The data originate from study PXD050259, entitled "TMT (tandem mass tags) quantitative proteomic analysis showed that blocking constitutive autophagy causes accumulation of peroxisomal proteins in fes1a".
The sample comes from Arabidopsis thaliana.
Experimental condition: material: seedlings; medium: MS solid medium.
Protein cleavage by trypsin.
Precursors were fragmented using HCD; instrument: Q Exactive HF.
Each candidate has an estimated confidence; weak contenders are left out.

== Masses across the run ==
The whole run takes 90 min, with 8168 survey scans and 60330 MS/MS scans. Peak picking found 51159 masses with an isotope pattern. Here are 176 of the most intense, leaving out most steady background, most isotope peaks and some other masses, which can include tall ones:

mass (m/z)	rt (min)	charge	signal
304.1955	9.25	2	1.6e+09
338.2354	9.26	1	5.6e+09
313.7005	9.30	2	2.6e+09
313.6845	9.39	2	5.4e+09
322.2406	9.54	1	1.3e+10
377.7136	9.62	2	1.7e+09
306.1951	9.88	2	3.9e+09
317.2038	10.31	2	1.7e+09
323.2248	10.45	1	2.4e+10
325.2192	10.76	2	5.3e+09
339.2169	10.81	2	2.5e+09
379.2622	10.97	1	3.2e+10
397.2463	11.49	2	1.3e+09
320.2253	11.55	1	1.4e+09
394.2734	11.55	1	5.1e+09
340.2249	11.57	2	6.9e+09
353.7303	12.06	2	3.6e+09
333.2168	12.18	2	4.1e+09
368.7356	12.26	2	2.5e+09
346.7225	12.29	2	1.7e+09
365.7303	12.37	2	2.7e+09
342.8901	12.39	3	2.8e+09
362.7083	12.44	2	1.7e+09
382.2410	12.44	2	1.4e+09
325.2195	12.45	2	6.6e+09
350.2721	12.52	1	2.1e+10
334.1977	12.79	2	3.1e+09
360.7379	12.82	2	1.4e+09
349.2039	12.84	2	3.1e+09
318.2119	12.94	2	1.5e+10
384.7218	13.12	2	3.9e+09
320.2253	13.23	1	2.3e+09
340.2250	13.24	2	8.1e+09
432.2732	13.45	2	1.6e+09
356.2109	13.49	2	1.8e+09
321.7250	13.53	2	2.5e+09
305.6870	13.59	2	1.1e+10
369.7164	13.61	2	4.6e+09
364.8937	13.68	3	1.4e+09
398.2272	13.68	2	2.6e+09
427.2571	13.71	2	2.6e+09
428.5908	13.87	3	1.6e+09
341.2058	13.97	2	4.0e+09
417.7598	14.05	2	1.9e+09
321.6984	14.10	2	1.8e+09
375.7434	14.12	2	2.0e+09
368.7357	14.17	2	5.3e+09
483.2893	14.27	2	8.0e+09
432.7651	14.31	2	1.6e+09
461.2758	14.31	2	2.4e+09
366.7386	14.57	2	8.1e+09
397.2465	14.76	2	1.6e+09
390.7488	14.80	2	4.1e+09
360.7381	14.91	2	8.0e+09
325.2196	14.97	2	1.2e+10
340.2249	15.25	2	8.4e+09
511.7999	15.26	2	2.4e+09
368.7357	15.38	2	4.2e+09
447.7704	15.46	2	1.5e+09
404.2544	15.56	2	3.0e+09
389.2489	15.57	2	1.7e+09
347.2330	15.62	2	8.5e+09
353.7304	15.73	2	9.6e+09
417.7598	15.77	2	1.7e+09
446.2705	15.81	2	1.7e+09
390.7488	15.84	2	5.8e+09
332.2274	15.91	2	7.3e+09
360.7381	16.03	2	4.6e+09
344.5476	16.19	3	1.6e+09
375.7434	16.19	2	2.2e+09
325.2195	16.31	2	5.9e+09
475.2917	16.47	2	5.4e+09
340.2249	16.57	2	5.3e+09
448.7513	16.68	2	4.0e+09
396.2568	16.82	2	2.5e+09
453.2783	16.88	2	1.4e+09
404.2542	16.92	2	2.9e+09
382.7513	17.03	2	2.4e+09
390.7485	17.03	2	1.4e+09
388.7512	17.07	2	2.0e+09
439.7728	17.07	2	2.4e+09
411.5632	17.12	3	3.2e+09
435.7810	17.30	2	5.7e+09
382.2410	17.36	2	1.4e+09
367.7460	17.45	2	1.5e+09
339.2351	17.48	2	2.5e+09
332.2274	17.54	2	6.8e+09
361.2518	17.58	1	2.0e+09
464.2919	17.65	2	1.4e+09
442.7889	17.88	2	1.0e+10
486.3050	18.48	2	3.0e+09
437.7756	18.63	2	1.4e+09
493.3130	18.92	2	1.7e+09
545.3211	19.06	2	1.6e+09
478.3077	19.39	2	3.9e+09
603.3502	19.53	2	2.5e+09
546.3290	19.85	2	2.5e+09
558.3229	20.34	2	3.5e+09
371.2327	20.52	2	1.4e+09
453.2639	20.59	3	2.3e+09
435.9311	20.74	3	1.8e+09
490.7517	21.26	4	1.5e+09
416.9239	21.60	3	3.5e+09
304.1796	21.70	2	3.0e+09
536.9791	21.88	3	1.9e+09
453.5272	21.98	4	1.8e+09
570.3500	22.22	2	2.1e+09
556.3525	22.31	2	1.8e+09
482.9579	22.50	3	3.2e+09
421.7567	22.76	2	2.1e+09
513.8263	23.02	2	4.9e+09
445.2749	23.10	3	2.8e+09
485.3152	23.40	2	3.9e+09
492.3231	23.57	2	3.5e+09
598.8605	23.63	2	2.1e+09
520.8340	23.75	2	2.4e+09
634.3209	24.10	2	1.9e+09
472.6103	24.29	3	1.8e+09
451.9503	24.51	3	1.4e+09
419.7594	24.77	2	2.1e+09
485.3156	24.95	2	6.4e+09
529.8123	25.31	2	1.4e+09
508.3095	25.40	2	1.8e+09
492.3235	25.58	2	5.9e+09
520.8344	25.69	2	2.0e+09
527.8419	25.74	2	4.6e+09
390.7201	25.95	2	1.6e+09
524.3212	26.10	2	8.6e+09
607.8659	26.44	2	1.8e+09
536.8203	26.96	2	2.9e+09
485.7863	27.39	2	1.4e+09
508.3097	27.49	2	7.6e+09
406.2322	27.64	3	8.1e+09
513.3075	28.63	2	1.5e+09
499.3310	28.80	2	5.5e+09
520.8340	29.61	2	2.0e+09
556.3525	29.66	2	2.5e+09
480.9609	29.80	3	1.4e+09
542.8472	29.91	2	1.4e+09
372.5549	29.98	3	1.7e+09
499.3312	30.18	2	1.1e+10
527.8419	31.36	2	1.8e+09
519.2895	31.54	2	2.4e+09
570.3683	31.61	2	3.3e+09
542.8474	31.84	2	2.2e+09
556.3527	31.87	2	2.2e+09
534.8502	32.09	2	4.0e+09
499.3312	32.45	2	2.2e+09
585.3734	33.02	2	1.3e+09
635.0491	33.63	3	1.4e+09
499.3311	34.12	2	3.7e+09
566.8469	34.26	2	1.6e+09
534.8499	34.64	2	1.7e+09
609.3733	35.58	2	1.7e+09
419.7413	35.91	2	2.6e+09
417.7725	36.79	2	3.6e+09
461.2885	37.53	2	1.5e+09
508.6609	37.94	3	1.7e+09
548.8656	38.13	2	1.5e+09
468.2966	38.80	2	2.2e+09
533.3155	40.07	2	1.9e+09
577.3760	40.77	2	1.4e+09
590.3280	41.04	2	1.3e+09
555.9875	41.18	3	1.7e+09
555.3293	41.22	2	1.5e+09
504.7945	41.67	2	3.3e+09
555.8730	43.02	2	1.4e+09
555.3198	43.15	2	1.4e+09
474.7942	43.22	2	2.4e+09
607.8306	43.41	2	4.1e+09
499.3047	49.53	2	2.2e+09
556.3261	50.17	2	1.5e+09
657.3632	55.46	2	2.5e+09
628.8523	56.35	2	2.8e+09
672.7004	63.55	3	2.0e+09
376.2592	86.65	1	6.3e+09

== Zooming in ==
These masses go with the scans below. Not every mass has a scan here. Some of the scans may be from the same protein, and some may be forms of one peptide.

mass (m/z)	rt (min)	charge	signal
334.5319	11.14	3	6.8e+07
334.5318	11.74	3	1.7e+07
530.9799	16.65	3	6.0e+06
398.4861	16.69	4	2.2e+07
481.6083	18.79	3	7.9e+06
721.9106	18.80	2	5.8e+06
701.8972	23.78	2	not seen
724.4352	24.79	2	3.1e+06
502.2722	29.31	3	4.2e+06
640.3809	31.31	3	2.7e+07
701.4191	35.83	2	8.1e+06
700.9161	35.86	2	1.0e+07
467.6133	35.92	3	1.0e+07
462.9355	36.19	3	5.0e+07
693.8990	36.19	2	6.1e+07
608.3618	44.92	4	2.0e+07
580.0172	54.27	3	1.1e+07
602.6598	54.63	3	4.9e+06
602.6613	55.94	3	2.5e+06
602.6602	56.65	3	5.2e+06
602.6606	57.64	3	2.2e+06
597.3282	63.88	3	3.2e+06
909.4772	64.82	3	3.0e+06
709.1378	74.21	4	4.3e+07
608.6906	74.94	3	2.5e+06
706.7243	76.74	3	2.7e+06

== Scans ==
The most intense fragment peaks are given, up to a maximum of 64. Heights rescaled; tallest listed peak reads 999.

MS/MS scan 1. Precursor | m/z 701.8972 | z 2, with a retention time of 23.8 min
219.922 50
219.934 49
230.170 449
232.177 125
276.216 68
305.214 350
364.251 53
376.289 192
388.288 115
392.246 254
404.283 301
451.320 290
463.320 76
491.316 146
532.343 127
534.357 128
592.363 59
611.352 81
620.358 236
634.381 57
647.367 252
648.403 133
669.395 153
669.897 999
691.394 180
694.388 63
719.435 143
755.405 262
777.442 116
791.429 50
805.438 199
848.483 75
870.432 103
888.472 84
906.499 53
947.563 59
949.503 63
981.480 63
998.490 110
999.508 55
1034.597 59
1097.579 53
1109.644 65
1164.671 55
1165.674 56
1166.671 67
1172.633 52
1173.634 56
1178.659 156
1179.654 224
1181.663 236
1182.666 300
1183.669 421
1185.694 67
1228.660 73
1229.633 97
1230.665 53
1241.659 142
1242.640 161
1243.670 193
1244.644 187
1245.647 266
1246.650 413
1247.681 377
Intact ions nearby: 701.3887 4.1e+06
Peak annotations:
whole tag	305.214
a1	364.251
b1	392.246
y1	451.320
a2	463.320
b2	491.316
y2-CH4SO	534.357
a3	592.363
b3	620.358
y3-CH4SO	648.403
precursor-CH4SO^2	669.897
b4	691.394
y3-H2O	694.388
y4-CH4SO	719.435
a5	777.442
b5	805.438
y5-CH4SO	848.483
b6-CH4SO	888.472
Potential peptides:
1. (tmtpro)-SVEANM(ox)K(tmtpro) (probable, 90%)
From: Peroxisomal fatty acid beta-oxidation multifunctional protein AIM1 (AIM1, Q9ZPI6)

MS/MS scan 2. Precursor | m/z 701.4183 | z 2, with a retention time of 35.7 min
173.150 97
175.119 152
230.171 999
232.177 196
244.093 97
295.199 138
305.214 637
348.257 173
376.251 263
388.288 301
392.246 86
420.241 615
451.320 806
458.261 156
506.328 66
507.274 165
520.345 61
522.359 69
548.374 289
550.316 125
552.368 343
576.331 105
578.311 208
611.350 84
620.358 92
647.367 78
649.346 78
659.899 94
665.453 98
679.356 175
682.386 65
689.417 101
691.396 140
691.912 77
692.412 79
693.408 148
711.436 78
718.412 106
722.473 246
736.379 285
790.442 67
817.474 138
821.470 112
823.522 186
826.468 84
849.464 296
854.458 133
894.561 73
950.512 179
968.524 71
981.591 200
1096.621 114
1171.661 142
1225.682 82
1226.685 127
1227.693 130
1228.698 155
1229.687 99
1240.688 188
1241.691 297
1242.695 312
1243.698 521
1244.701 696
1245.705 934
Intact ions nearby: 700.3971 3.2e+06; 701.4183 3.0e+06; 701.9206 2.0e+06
Peak annotations:
whole tag	305.214
a1	392.246
b1	420.241
y1	451.320
b2	507.274
a3	550.316
y2	552.368
b3	578.311
y3	665.453
b4	679.356
precursor-H2O^2	691.912
precursor-H2O^2 isotope	692.412
y4	722.473
b5	736.379
a6	821.470
y5	823.522
b6	849.464
y6	894.561
b7	950.512
y7	981.591
Potential peptides:
1. (tmtpro)-DSATGLTK(tmtpro) isolated at M+1 (confident, 99%)
From: Exocyst complex component EXO70A1 (EXO70A1, Q9LZD3)

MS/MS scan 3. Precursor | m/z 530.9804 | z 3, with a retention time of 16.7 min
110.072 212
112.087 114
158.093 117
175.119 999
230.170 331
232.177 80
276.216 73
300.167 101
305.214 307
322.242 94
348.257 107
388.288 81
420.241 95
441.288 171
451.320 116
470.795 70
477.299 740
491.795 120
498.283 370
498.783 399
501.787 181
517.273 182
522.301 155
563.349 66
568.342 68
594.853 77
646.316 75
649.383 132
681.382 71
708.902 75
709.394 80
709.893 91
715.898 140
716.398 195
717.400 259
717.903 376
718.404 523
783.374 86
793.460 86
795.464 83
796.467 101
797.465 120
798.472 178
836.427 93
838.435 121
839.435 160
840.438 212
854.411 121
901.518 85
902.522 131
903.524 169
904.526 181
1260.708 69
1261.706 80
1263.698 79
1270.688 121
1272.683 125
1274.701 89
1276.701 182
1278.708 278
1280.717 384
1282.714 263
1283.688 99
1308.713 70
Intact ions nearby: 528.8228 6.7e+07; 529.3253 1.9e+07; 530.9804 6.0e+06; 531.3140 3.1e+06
Peak annotations:
imm(H)	110.072
imm(R-NH3)	112.087
y1-NH3	158.093
y1	175.119
whole tag	305.214
y4	517.273
b5^2	594.853
y5	646.316
b7^2	708.902
y6	783.374
y7	854.411
Potential peptides:
1. (tmtpro)-K(tmtpro)AHENIDR (confident, 99%)
From: Exocyst complex component EXO70A1 (EXO70A1, Q9LZD3)

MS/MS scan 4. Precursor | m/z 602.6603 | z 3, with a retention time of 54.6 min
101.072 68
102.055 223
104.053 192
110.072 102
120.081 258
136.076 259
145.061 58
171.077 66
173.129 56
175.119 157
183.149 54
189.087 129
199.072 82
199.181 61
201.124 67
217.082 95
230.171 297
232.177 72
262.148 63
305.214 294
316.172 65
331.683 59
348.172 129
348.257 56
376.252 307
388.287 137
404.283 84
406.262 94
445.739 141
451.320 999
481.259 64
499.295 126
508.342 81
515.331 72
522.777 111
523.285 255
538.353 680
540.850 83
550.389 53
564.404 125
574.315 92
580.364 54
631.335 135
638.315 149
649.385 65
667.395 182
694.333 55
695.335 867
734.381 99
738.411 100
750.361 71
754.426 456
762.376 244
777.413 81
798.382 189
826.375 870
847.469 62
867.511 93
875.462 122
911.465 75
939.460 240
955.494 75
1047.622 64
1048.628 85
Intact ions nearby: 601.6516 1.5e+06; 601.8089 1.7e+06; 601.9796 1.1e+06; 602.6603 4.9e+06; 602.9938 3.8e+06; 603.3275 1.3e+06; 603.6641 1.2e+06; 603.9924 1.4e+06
Peak annotations:
imm(E)	102.055
imm(M)	104.053
internal LS-CO	173.129
internal SE-CO	189.087
internal SE-H2O	199.072
internal LS	201.124
internal SE	217.082
whole tag	305.214
a1	348.257
b1	376.252
y1	451.320
b2	523.285
y2	538.353
b3-CH4SO	574.315
b4-CH4SO	631.335
b3	638.315
y3-H2O	649.385
y3	667.395
b4	695.335
y4	754.426
b5-CH4SO	762.376
a5	798.382
b5	826.375
y5	867.511
b6-CH4SO	875.462
a6	911.465
b6	939.460
Potential peptides:
1. (tmtpro)-AM(ox)N(deam)GMLLSESK(tmtpro) (confident, 99%)
From: Peroxisomal fatty acid beta-oxidation multifunctional protein AIM1 (AIM1, Q9ZPI6)

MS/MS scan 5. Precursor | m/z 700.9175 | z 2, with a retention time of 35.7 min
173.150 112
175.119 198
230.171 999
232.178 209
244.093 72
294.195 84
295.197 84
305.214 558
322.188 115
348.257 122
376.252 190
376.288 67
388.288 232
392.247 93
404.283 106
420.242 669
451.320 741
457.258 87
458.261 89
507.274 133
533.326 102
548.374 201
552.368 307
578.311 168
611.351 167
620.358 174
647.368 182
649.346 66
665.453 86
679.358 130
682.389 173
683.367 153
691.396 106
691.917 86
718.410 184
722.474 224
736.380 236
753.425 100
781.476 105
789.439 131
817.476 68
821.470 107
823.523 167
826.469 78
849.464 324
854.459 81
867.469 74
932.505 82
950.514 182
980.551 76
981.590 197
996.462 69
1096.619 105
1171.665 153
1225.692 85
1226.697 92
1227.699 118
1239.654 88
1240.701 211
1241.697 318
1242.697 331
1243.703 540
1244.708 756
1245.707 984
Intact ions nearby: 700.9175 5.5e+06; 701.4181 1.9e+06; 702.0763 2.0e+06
Peak annotations:
whole tag	305.214
a1	392.247
b1	420.242
y1	451.320
b2	507.274
y2	552.368
b3	578.311
y3	665.453
b4	679.358
precursor-H2O^2	691.917
y4	722.474
b5	736.380
a6	821.470
y5	823.523
b6	849.464
b7-H2O	932.505
b7	950.514
y7	981.590
Potential peptides:
1. (tmtpro)-DSATGLTK(tmtpro) (confident, 98%)
From: Exocyst complex component EXO70A1 (EXO70A1, Q9LZD3)
Probably co-isolated: (tmtpro)-DLNAAC(cam)K(tmtpro) [z=2] - b2 533.326, y2 611.351, b3 647.368, y3 682.389, b4 718.410, y4 753.425, b5 789.439, y5 867.469, y6 980.551

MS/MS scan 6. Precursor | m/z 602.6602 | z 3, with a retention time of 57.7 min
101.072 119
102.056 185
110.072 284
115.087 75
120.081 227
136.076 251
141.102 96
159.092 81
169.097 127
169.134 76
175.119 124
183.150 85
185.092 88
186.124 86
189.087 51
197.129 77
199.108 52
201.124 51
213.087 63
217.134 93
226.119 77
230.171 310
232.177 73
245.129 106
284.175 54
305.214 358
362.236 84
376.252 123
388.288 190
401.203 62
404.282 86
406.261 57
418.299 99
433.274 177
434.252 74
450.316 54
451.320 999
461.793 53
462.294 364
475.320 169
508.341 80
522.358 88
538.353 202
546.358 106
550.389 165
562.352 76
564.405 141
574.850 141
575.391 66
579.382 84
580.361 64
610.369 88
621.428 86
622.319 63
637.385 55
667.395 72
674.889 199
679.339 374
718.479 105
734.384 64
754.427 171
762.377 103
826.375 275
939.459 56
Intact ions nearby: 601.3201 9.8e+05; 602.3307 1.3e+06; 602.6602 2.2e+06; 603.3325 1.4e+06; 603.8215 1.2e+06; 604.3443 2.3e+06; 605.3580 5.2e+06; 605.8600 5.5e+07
The same precursor as scan 4, but 3 min later. A modification may sit on another residue here, which would move the fragments between the two sites. Recurring here: scan 4's b1, b5, b6, y1, y2, y3 and y4.
Peak annotations:
imm(E)	102.056
whole tag	305.214
b1	376.252
y1	451.320
y2	538.353
b3	622.319
y3	667.395
b4	679.339
y4	754.427
b5-CH4SO	762.377
b5	826.375
b6	939.459
Potential peptides:
1. (tmtpro)-AMN(deam)GM(ox)LLSESK(tmtpro) (probable, 95%)
From: Peroxisomal fatty acid beta-oxidation multifunctional protein AIM1 (AIM1, Q9ZPI6)

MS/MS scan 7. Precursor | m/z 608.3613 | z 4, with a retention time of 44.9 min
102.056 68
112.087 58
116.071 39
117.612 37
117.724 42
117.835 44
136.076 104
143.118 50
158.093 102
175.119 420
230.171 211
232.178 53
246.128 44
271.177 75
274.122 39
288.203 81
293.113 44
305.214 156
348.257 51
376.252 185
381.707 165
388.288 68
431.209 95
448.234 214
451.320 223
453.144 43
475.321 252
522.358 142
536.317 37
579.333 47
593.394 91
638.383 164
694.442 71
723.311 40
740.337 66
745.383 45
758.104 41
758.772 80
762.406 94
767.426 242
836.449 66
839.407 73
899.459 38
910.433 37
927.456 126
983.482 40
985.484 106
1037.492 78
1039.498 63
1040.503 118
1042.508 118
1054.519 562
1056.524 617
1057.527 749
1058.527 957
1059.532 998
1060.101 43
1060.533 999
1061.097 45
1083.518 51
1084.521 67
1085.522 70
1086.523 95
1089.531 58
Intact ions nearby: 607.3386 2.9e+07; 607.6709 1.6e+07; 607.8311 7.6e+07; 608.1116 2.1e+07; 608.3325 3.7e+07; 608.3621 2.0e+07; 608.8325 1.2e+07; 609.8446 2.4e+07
Peak annotations: no ion series assigned
Potential peptides: unassigned
Several fragments fit a peptide of similar m/z: (tmtpro)-AVYEC(cam)LR [z=2] - y1 175.119, y2 288.203, y3 448.234, b2 475.321, b3 638.383, y5 740.337, b4 767.426, y6 839.407, b5 927.456

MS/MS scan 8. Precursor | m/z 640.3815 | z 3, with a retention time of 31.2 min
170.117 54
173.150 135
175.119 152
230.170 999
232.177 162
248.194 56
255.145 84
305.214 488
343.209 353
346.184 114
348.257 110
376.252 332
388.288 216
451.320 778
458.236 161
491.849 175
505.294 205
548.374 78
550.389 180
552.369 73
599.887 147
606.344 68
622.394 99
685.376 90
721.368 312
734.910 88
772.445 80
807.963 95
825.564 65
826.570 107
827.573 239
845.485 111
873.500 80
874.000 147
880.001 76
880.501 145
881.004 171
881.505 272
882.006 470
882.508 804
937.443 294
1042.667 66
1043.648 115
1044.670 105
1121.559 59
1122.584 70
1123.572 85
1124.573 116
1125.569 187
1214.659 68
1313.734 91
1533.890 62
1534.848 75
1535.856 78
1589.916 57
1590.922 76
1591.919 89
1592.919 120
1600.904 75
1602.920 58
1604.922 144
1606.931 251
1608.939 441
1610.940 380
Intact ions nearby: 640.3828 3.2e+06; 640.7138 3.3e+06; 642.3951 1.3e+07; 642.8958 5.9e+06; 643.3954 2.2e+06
Peak annotations:
whole tag	305.214
a1	348.257
b1	376.252
y1	451.320
y3^2	491.849
b2	505.294
y2	550.389
y5^2	599.887
b3	606.344
b7^2	685.376
b4	721.368
b8^2	734.910
y8^2	772.445
b6	937.443
Potential peptides:
1. (tmtpro)-AETDTDK(tmtpro)VK(tmtpro) (confident, 99%)
From: Chlorophyll synthase, chloroplastic (CHLG, Q38833)

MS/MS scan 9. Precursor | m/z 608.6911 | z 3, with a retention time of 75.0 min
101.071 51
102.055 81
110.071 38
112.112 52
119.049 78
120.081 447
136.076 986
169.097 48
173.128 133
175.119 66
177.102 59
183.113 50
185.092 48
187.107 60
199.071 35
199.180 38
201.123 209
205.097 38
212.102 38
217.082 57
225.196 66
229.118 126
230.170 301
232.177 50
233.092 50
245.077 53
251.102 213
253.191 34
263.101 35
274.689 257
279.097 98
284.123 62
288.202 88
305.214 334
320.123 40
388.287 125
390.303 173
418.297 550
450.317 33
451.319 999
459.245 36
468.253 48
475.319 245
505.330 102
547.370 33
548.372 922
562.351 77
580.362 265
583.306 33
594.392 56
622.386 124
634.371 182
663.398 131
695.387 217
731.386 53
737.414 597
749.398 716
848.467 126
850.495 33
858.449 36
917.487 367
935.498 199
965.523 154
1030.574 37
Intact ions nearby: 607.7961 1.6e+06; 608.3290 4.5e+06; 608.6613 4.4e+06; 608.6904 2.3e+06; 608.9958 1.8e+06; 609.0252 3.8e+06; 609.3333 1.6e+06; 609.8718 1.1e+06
Peak annotations:
imm(E)	102.055
internal VS-H2O	169.097
internal SL-CO	173.128
internal SL-H2O	183.113
internal VS	187.107
internal SE-H2O	199.071
internal SL	201.123
internal SE	217.082
internal LD	229.118
internal ED	245.077
y2^2	274.689
whole tag	305.214
a1	390.303
b1	418.297
y1	451.319
b2	505.330
y2	548.372
b3	634.371
y3	663.398
b4-H2O	731.386
b4	749.398
b5	848.467
b6-H2O	917.487
b6	935.498
b7-H2O	1030.574
Potential peptides:
1. (tmtpro)-LSEDVSLLDPK(tmtpro) (confident, 99%)
From: YTH domain-containing protein ECT3 (ECT3, F4K1Z0)

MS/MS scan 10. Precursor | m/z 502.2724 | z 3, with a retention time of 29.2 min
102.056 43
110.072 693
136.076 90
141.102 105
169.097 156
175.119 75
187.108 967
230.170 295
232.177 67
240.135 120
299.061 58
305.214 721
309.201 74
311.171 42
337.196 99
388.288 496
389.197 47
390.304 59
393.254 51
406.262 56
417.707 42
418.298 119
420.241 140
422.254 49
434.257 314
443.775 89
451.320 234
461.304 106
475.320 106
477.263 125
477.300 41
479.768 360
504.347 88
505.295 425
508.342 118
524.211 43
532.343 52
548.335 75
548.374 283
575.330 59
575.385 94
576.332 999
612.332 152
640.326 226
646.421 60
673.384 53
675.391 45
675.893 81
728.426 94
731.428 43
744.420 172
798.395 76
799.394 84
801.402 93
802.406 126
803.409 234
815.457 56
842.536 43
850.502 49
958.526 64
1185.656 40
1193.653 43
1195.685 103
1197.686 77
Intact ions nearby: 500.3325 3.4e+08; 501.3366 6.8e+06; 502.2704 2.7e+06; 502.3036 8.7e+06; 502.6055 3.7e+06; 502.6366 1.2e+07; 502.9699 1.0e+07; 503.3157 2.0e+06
Peak annotations:
imm(H)	110.072
imm(Y)	136.076
whole tag	305.214
b4^2	389.197
b5^2	417.707
b1	420.241
y1	451.320
b2	477.263
y2	508.342
a3	612.332
b3	640.326
y4	728.426
Potential peptides:
1. (tmtpro)-N(deam)GYHGYGK(tmtpro) (probable, 95%)
From: YTH domain-containing protein ECT3 (ECT3, F4K1Z0)

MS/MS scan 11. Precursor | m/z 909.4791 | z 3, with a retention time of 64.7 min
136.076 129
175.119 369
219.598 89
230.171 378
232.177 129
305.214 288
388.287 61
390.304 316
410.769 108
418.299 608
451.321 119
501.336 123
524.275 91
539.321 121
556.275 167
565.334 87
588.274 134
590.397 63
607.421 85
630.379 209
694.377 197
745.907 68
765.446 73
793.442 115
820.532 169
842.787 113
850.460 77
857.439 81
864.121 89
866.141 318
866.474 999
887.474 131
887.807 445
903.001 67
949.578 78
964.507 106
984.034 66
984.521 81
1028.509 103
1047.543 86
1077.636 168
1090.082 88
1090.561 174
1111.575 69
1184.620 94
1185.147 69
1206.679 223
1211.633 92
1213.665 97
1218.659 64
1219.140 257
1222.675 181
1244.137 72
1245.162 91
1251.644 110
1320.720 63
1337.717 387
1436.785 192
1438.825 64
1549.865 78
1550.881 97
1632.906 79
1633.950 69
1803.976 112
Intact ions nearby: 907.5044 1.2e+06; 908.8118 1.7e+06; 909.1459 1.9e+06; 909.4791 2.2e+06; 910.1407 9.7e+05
Peak annotations: no ion series assigned
Potential peptides: no reliable match
Several fragments fit a peptide of similar m/z: (tmtpro)-LM(ox)EYGNM(ox)LVMEQENVK(tmtpro)R [z=3] - y1 175.119, b2 565.334, y2 607.421, b3 694.377, y4 820.532, b4 857.439, y5 949.578, b6 1028.509, y6 1077.636, y7 1206.679, y8 1337.717, y9 1436.785, y10 1549.865

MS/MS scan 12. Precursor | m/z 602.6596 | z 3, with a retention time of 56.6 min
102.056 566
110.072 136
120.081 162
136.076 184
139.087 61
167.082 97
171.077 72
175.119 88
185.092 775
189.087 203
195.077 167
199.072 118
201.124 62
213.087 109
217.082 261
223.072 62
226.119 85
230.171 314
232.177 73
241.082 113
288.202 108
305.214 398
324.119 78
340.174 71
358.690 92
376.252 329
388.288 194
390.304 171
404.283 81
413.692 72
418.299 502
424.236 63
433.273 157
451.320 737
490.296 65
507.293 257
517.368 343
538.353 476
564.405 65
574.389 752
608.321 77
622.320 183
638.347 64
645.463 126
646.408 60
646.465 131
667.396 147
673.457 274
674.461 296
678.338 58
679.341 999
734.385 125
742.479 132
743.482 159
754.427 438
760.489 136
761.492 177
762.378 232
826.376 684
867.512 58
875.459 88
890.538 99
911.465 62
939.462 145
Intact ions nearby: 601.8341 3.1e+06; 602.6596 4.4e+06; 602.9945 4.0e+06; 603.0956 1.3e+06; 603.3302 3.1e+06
Same precursor as scan 6. Shared peaks include that scan's b3, b4, b5, b6, y1, y2, y3 and y4.
Peak annotations:
imm(E)	102.056
whole tag	305.214
b1	376.252
y1	451.320
b2	507.293
y2	538.353
b3	622.320
y3	667.396
b4	679.341
y4	754.427
b5-CH4SO	762.378
b5	826.376
y5	867.512
b6-CH4SO	875.459
a6	911.465
b6	939.462
Potential peptides:
1. (tmtpro)-AMN(deam)GM(ox)LLSESK(tmtpro) (confident, 99%)
From: Peroxisomal fatty acid beta-oxidation multifunctional protein AIM1 (AIM1, Q9ZPI6)

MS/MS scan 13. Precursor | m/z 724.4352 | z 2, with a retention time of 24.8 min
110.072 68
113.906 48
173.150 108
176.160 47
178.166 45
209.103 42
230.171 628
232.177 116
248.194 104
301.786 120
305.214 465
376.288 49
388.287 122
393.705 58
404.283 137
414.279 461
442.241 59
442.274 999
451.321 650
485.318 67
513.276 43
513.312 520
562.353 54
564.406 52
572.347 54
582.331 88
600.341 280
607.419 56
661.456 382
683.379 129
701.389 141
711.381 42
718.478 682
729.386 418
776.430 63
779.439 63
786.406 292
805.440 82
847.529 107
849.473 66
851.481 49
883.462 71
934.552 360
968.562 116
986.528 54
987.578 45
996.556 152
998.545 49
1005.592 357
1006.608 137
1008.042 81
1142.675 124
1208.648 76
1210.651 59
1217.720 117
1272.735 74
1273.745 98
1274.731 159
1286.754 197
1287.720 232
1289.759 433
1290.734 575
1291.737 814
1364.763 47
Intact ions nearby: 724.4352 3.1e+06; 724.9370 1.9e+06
Peak annotations: no ion series assigned
Potential peptides: no peptide assigned

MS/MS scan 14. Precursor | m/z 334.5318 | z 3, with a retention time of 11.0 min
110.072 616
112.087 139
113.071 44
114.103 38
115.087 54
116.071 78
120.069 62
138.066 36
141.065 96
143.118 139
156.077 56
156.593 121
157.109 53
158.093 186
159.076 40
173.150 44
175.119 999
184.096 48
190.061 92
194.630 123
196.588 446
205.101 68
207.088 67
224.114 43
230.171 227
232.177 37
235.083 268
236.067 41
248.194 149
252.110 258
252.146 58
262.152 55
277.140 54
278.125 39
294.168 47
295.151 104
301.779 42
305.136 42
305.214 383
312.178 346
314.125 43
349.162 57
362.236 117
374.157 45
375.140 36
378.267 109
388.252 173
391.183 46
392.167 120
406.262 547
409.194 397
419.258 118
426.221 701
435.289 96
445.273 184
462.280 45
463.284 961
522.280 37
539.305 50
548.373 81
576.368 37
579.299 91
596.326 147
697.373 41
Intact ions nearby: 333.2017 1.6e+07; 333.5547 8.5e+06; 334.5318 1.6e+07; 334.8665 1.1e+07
Peak annotations:
imm(H)	110.072
imm(R-NH3)	112.087
y2^2	156.593
y1-H2O	157.109
y1-NH3	158.093
y1	175.119
y4-NH3^2	205.101
internal GGH	252.110
y2-H2O	294.168
y2-NH3	295.151
whole tag	305.214
y2	312.178
y4-NH3	409.194
y4	426.221
a2	435.289
b2-H2O	445.273
b2	463.284
y5-NH3	522.280
y5	539.305
a3	548.373
b3	576.368
Potential peptides:
1. (tmtpro)-ASIGGHR (likely, 70%)

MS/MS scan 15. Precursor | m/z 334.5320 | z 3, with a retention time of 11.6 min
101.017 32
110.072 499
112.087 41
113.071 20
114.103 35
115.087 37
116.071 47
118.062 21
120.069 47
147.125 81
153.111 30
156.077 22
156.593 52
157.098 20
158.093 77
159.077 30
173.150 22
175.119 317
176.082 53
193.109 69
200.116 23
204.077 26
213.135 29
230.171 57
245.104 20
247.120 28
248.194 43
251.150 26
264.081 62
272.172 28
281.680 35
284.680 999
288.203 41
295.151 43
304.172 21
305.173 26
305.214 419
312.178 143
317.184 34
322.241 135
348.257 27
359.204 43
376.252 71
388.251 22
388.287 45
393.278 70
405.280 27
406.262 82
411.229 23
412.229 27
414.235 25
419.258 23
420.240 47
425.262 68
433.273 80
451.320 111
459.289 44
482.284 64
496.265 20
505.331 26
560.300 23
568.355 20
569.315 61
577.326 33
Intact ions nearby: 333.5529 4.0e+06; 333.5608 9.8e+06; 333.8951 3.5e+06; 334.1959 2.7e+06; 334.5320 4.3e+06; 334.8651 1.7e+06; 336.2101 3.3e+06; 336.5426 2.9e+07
Peak annotations:
imm(H)	110.072
imm(R-NH3)	112.087
y2^2	156.593
y1-NH3	158.093
y1	175.119
y3^2	213.135
y2-NH3	295.151
whole tag	305.214
y2	312.178
a1	348.257
b1	376.252
b6^2	414.235
y3	425.262
y4	482.284
b4	577.326
Potential peptides:
1. (tmtpro)-ASGGIHR (possible, 50%)
2. (tmtpro)-ASGIGHR (unlikely, 20%)

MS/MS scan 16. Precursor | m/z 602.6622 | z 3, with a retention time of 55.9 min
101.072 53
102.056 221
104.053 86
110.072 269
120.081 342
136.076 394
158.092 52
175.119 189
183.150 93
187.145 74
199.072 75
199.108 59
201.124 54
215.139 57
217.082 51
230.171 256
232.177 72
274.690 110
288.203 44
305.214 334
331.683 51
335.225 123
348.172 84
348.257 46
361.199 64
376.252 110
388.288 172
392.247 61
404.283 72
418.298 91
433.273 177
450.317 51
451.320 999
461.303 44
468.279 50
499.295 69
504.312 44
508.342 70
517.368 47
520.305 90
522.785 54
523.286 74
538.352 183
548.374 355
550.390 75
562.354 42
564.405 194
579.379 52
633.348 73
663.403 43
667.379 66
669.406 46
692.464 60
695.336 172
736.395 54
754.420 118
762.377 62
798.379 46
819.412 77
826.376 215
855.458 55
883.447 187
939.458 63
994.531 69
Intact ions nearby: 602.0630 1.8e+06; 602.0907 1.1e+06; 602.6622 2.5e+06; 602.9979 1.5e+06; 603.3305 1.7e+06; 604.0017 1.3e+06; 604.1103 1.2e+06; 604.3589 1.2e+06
The same precursor as scan 4. The peaks in common include scan 4's b1, b2, b4, b5, b6, y1, y2 and y4.
Peak annotations:
imm(E)	102.056
imm(M)	104.053
whole tag	305.214
a1	348.257
b1	376.252
y1	451.320
b2	523.286
y2	538.352
b4	695.336
y4	754.420
b5-CH4SO	762.377
a5	798.379
b5	826.376
b6	939.458
Potential peptides:
1. (tmtpro)-AM(ox)N(deam)GMLLSESK(tmtpro) (probable, 95%)
From: Peroxisomal fatty acid beta-oxidation multifunctional protein AIM1 (AIM1, Q9ZPI6)

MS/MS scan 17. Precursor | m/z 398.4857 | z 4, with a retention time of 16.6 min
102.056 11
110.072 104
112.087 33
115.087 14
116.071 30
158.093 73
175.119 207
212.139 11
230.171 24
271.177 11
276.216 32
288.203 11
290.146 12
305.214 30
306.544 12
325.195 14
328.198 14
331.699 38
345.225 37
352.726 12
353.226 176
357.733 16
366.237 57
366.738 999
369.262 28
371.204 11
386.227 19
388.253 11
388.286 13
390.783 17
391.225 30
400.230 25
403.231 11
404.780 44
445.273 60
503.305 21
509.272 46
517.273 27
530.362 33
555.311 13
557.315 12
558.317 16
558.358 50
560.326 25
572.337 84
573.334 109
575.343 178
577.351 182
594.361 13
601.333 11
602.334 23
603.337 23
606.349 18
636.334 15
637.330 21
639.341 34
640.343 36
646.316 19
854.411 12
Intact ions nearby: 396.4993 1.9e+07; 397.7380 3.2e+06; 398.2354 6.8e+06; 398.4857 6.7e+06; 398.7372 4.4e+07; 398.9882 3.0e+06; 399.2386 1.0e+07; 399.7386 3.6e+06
Same neutral mass as scan 3, in a different charge state and at about the same time. The peaks in common include that scan's y1, y4, y5 and y7.
Peak annotations:
imm(E)	102.056
imm(H)	110.072
imm(R-NH3)	112.087
y1-NH3	158.093
y1	175.119
y2	290.146
whole tag	305.214
b1^2	369.262
y3	403.231
b2^2	404.780
y4	517.273
y5	646.316
y7	854.411
Potential peptides:
1. (tmtpro)-K(tmtpro)AHENIDR (confident, 99%)
From: Exocyst complex component EXO70A1 (EXO70A1, Q9LZD3)

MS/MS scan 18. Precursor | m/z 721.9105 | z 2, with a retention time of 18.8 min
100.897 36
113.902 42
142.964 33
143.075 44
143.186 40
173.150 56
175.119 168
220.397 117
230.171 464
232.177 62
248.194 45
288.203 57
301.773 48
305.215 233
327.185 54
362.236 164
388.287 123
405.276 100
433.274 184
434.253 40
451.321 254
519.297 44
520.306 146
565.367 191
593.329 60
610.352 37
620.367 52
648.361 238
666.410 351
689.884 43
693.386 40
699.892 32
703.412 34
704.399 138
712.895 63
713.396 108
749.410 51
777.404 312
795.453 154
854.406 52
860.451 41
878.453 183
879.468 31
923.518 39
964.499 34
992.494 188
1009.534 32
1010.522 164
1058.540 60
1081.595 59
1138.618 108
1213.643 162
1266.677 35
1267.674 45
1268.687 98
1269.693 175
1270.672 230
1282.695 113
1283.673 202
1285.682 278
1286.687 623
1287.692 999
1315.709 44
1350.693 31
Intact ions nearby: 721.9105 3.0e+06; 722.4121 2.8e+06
Peak annotations:
whole tag	305.215
b1	362.236
a2	405.276
b2	433.274
y1	451.321
b3	520.306
y2	565.367
a4	620.367
b4	648.361
y3	666.410
precursor-H2O^2	712.895
precursor-NH3^2	713.396
a5	749.410
b5	777.404
y4	795.453
b6-H2O	860.451
b6	878.453
y5	923.518
a7	964.499
b7	992.494
y7	1081.595
Potential peptides:
1. (tmtpro)-GASQETNK(tmtpro) (confident, 99%)
From: Chlorophyll synthase, chloroplastic (CHLG, Q38833)

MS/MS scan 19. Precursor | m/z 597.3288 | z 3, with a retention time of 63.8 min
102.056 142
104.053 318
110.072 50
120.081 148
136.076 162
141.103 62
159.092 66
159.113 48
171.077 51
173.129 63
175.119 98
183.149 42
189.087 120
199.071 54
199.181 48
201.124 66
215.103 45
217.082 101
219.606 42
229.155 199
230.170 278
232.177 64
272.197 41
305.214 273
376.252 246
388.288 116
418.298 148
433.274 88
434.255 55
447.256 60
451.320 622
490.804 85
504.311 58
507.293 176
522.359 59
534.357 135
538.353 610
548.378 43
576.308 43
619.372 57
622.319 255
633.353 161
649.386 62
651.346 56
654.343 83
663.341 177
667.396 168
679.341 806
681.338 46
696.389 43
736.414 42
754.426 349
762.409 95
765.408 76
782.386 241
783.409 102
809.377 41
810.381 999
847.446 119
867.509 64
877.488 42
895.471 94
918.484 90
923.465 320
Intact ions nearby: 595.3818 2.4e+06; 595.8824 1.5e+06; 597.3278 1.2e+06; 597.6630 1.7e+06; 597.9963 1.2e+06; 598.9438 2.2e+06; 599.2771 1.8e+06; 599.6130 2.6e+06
Compared with scan 12, the neutral mass is about 15.99 Da lighter. Shared peaks include that scan's b2, b3, b4, y1, y2, y3, y4 and y5. Moved by the same mass: scan 12's b5 to 810.381, b6 to 923.465.
Peak annotations:
imm(E)	102.056
imm(M)	104.053
internal LS-CO	173.129
internal SE-CO	189.087
internal SE-H2O	199.071
internal LS	201.124
internal SE	217.082
whole tag	305.214
b1	376.252
y5^2	434.255
y1	451.320
y6^2	490.804
b2	507.293
y2	538.353
b3	622.319
y3-H2O	649.386
a4	651.346
y3	667.396
b4	679.341
y4-H2O	736.414
y4	754.426
a5	782.386
b5	810.381
y5	867.509
a6	895.471
b6	923.465
Potential peptides:
1. (tmtpro)-AMN(deam)GMLLSESK(tmtpro) (confident, 99%)
From: Peroxisomal fatty acid beta-oxidation multifunctional protein AIM1 (AIM1, Q9ZPI6)

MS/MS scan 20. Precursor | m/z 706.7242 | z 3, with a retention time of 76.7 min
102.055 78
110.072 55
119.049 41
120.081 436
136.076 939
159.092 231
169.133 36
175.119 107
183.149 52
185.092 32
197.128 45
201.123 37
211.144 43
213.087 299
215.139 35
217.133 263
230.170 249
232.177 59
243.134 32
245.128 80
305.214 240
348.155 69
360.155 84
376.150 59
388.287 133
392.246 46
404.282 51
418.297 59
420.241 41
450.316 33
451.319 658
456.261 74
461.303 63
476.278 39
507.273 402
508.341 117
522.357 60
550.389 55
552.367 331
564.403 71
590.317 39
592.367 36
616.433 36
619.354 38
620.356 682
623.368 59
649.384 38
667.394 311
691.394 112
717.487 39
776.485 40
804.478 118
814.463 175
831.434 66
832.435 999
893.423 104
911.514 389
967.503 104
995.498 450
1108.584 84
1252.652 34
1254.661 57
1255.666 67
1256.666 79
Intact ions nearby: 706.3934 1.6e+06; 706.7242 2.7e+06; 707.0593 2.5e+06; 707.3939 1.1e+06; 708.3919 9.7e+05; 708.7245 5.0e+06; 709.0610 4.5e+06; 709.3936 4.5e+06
Peak annotations:
imm(F)	120.081
imm(Y)	136.076
internal VP-CO	169.133
internal LP-CO	183.149
internal PD-CO	185.092
internal VP	197.128
internal LP	211.144
internal PD	213.087
internal PF-CO	217.133
internal PF	245.128
whole tag	305.214
internal PFD	360.155
internal PDY	376.150
b1	392.246
y1	451.319
y5^2	456.261
b2	507.273
y2	552.367
a3	592.367
b3	620.356
y3-H2O	649.384
y3	667.394
y4	814.463
b5	832.435
y5	911.514
a6	967.503
b6	995.498
b7	1108.584
Potential peptides:
1. (tmtpro)-SDLPDYIVPFDTK(tmtpro) (confident, 99%)
From: 5'-3' exonuclease family protein (OEX1, A8MQG8)

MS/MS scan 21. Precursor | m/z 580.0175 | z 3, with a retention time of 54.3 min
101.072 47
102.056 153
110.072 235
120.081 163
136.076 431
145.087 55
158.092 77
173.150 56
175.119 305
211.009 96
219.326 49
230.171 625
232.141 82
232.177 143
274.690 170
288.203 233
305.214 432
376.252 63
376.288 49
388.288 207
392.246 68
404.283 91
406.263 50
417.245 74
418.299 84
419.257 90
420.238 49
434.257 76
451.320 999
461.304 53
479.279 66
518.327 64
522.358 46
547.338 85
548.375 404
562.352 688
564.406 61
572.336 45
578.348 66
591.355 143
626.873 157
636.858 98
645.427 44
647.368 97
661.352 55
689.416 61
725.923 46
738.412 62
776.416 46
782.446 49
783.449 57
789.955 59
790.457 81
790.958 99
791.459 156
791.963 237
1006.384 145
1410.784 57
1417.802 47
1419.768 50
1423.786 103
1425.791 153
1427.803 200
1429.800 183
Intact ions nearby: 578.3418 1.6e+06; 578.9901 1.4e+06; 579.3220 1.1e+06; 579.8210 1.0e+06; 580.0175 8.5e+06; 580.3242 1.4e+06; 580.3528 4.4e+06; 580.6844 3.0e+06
Peak annotations:
imm(E)	102.056
y1-NH3	158.092
y1	175.119
y2	288.203
whole tag	305.214
a1	376.288
b1	404.283
y3	417.245
b2	518.327
b3	647.368
b7^2	725.923
Potential peptides:
1. (tmtpro)-VNELK(tmtpro)EEIR (probable, 90%)
From: Coiled-coil domain-containing protein 86 (AXX17_At2g27640, A0A178VQH4)

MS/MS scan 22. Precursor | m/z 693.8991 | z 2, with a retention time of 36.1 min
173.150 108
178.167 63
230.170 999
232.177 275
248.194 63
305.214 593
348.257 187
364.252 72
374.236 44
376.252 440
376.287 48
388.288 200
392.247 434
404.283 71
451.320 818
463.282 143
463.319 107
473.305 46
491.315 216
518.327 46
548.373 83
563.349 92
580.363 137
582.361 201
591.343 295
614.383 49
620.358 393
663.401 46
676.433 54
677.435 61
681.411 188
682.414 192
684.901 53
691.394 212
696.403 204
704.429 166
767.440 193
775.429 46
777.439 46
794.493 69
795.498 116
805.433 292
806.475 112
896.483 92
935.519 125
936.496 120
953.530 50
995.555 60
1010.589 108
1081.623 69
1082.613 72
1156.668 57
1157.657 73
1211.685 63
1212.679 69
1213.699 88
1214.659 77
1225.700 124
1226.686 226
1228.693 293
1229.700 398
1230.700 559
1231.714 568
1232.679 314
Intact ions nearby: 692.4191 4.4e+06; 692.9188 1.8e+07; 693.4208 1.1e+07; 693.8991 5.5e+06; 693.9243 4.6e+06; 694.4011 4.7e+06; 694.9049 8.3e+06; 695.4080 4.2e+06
Relative to scan 1, this peptide measures about 16.00 Da lighter. The peaks in common include scan 1's b1, b2, b3, b4, b5 and y1.
Peak annotations:
whole tag	305.214
a1	364.252
b1	392.247
y1	451.320
a2	463.319
b2-H2O	473.305
b2	491.315
y2	582.361
b3	620.358
a4	663.401
precursor-H2O^2	684.901
b4	691.394
y3	696.403
y4	767.440
a5	777.439
b5	805.433
y5	896.483
y6	995.555
Potential peptides:
1. (tmtpro)-SVEANMK(tmtpro) (confident, 99%)
From: Peroxisomal fatty acid beta-oxidation multifunctional protein AIM1 (AIM1, Q9ZPI6)
Probably co-isolated: (tmtpro)-ASQLTEK(tmtpro) [z=2] - b2 463.282, y2 580.363, b3 591.343, y3 681.411, b4 704.429, y4 794.493

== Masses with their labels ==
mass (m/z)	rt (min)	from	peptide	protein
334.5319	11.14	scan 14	(tmtpro)-ASIGGHR (uncertain)	-
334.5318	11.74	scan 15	(tmtpro)-ASGGIHR (uncertain)	-
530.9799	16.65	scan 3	(tmtpro)-K(tmtpro)AHENIDR	EXO70A1
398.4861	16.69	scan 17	(tmtpro)-K(tmtpro)AHENIDR	EXO70A1
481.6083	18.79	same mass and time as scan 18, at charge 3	(tmtpro)-GASQETNK(tmtpro)	CHLG
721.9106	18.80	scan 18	(tmtpro)-GASQETNK(tmtpro)	CHLG
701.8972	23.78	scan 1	(tmtpro)-SVEANM(ox)K(tmtpro)	AIM1
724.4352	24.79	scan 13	no label	-
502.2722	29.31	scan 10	(tmtpro)-N(deam)GYHGYGK(tmtpro)	ECT3
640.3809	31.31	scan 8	(tmtpro)-AETDTDK(tmtpro)VK(tmtpro)	CHLG
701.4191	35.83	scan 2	(tmtpro)-DSATGLTK(tmtpro) isolated at M+1	EXO70A1
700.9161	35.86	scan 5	(tmtpro)-DSATGLTK(tmtpro)	EXO70A1
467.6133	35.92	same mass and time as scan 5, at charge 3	(tmtpro)-DSATGLTK(tmtpro)	EXO70A1
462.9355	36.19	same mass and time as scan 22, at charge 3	(tmtpro)-SVEANMK(tmtpro)	AIM1
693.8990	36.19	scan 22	(tmtpro)-SVEANMK(tmtpro)	AIM1
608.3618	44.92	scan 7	no label	-
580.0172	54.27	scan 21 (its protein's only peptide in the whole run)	(tmtpro)-VNELK(tmtpro)EEIR	Coiled-coil domain-containing protein 86 (A0A178VQH4) (rests on one peptide)
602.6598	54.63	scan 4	(tmtpro)-AM(ox)N(deam)GMLLSESK(tmtpro)	AIM1
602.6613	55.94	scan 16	(tmtpro)-AM(ox)N(deam)GMLLSESK(tmtpro)	AIM1
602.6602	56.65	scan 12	(tmtpro)-AMN(deam)GM(ox)LLSESK(tmtpro)	AIM1
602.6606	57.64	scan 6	(tmtpro)-AMN(deam)GM(ox)LLSESK(tmtpro)	AIM1
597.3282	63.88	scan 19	(tmtpro)-AMN(deam)GMLLSESK(tmtpro)	AIM1
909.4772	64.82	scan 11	no label	-
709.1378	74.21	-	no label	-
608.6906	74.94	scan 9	(tmtpro)-LSEDVSLLDPK(tmtpro)	ECT3
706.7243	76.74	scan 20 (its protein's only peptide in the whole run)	(tmtpro)-SDLPDYIVPFDTK(tmtpro)	OEX1 (rests on one peptide)

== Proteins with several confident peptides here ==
- Scans 1, 4, 6, 12, 16, 19 and 22: 2 peptides of Peroxisomal fatty acid beta-oxidation multifunctional protein AIM1 (AIM1, Q9ZPI6). These scans cover residues 351-357 and 705-715 of its 721 residues.
- Scans 2, 3, 5 and 17: 2 peptides of Exocyst complex component EXO70A1 (EXO70A1, Q9LZD3). These scans cover residues 61-68 and 363-370 of its 638 residues.
- Scans 8 and 18: 2 peptides of Chlorophyll synthase, chloroplastic (CHLG, Q38833). These scans cover residues 59-67 and 89-96 of its 387 residues.
- Scans 9 and 10: 2 peptides of YTH domain-containing protein ECT3 (ECT3, F4K1Z0). These scans cover residues 188-195 and 237-247 of its 495 residues.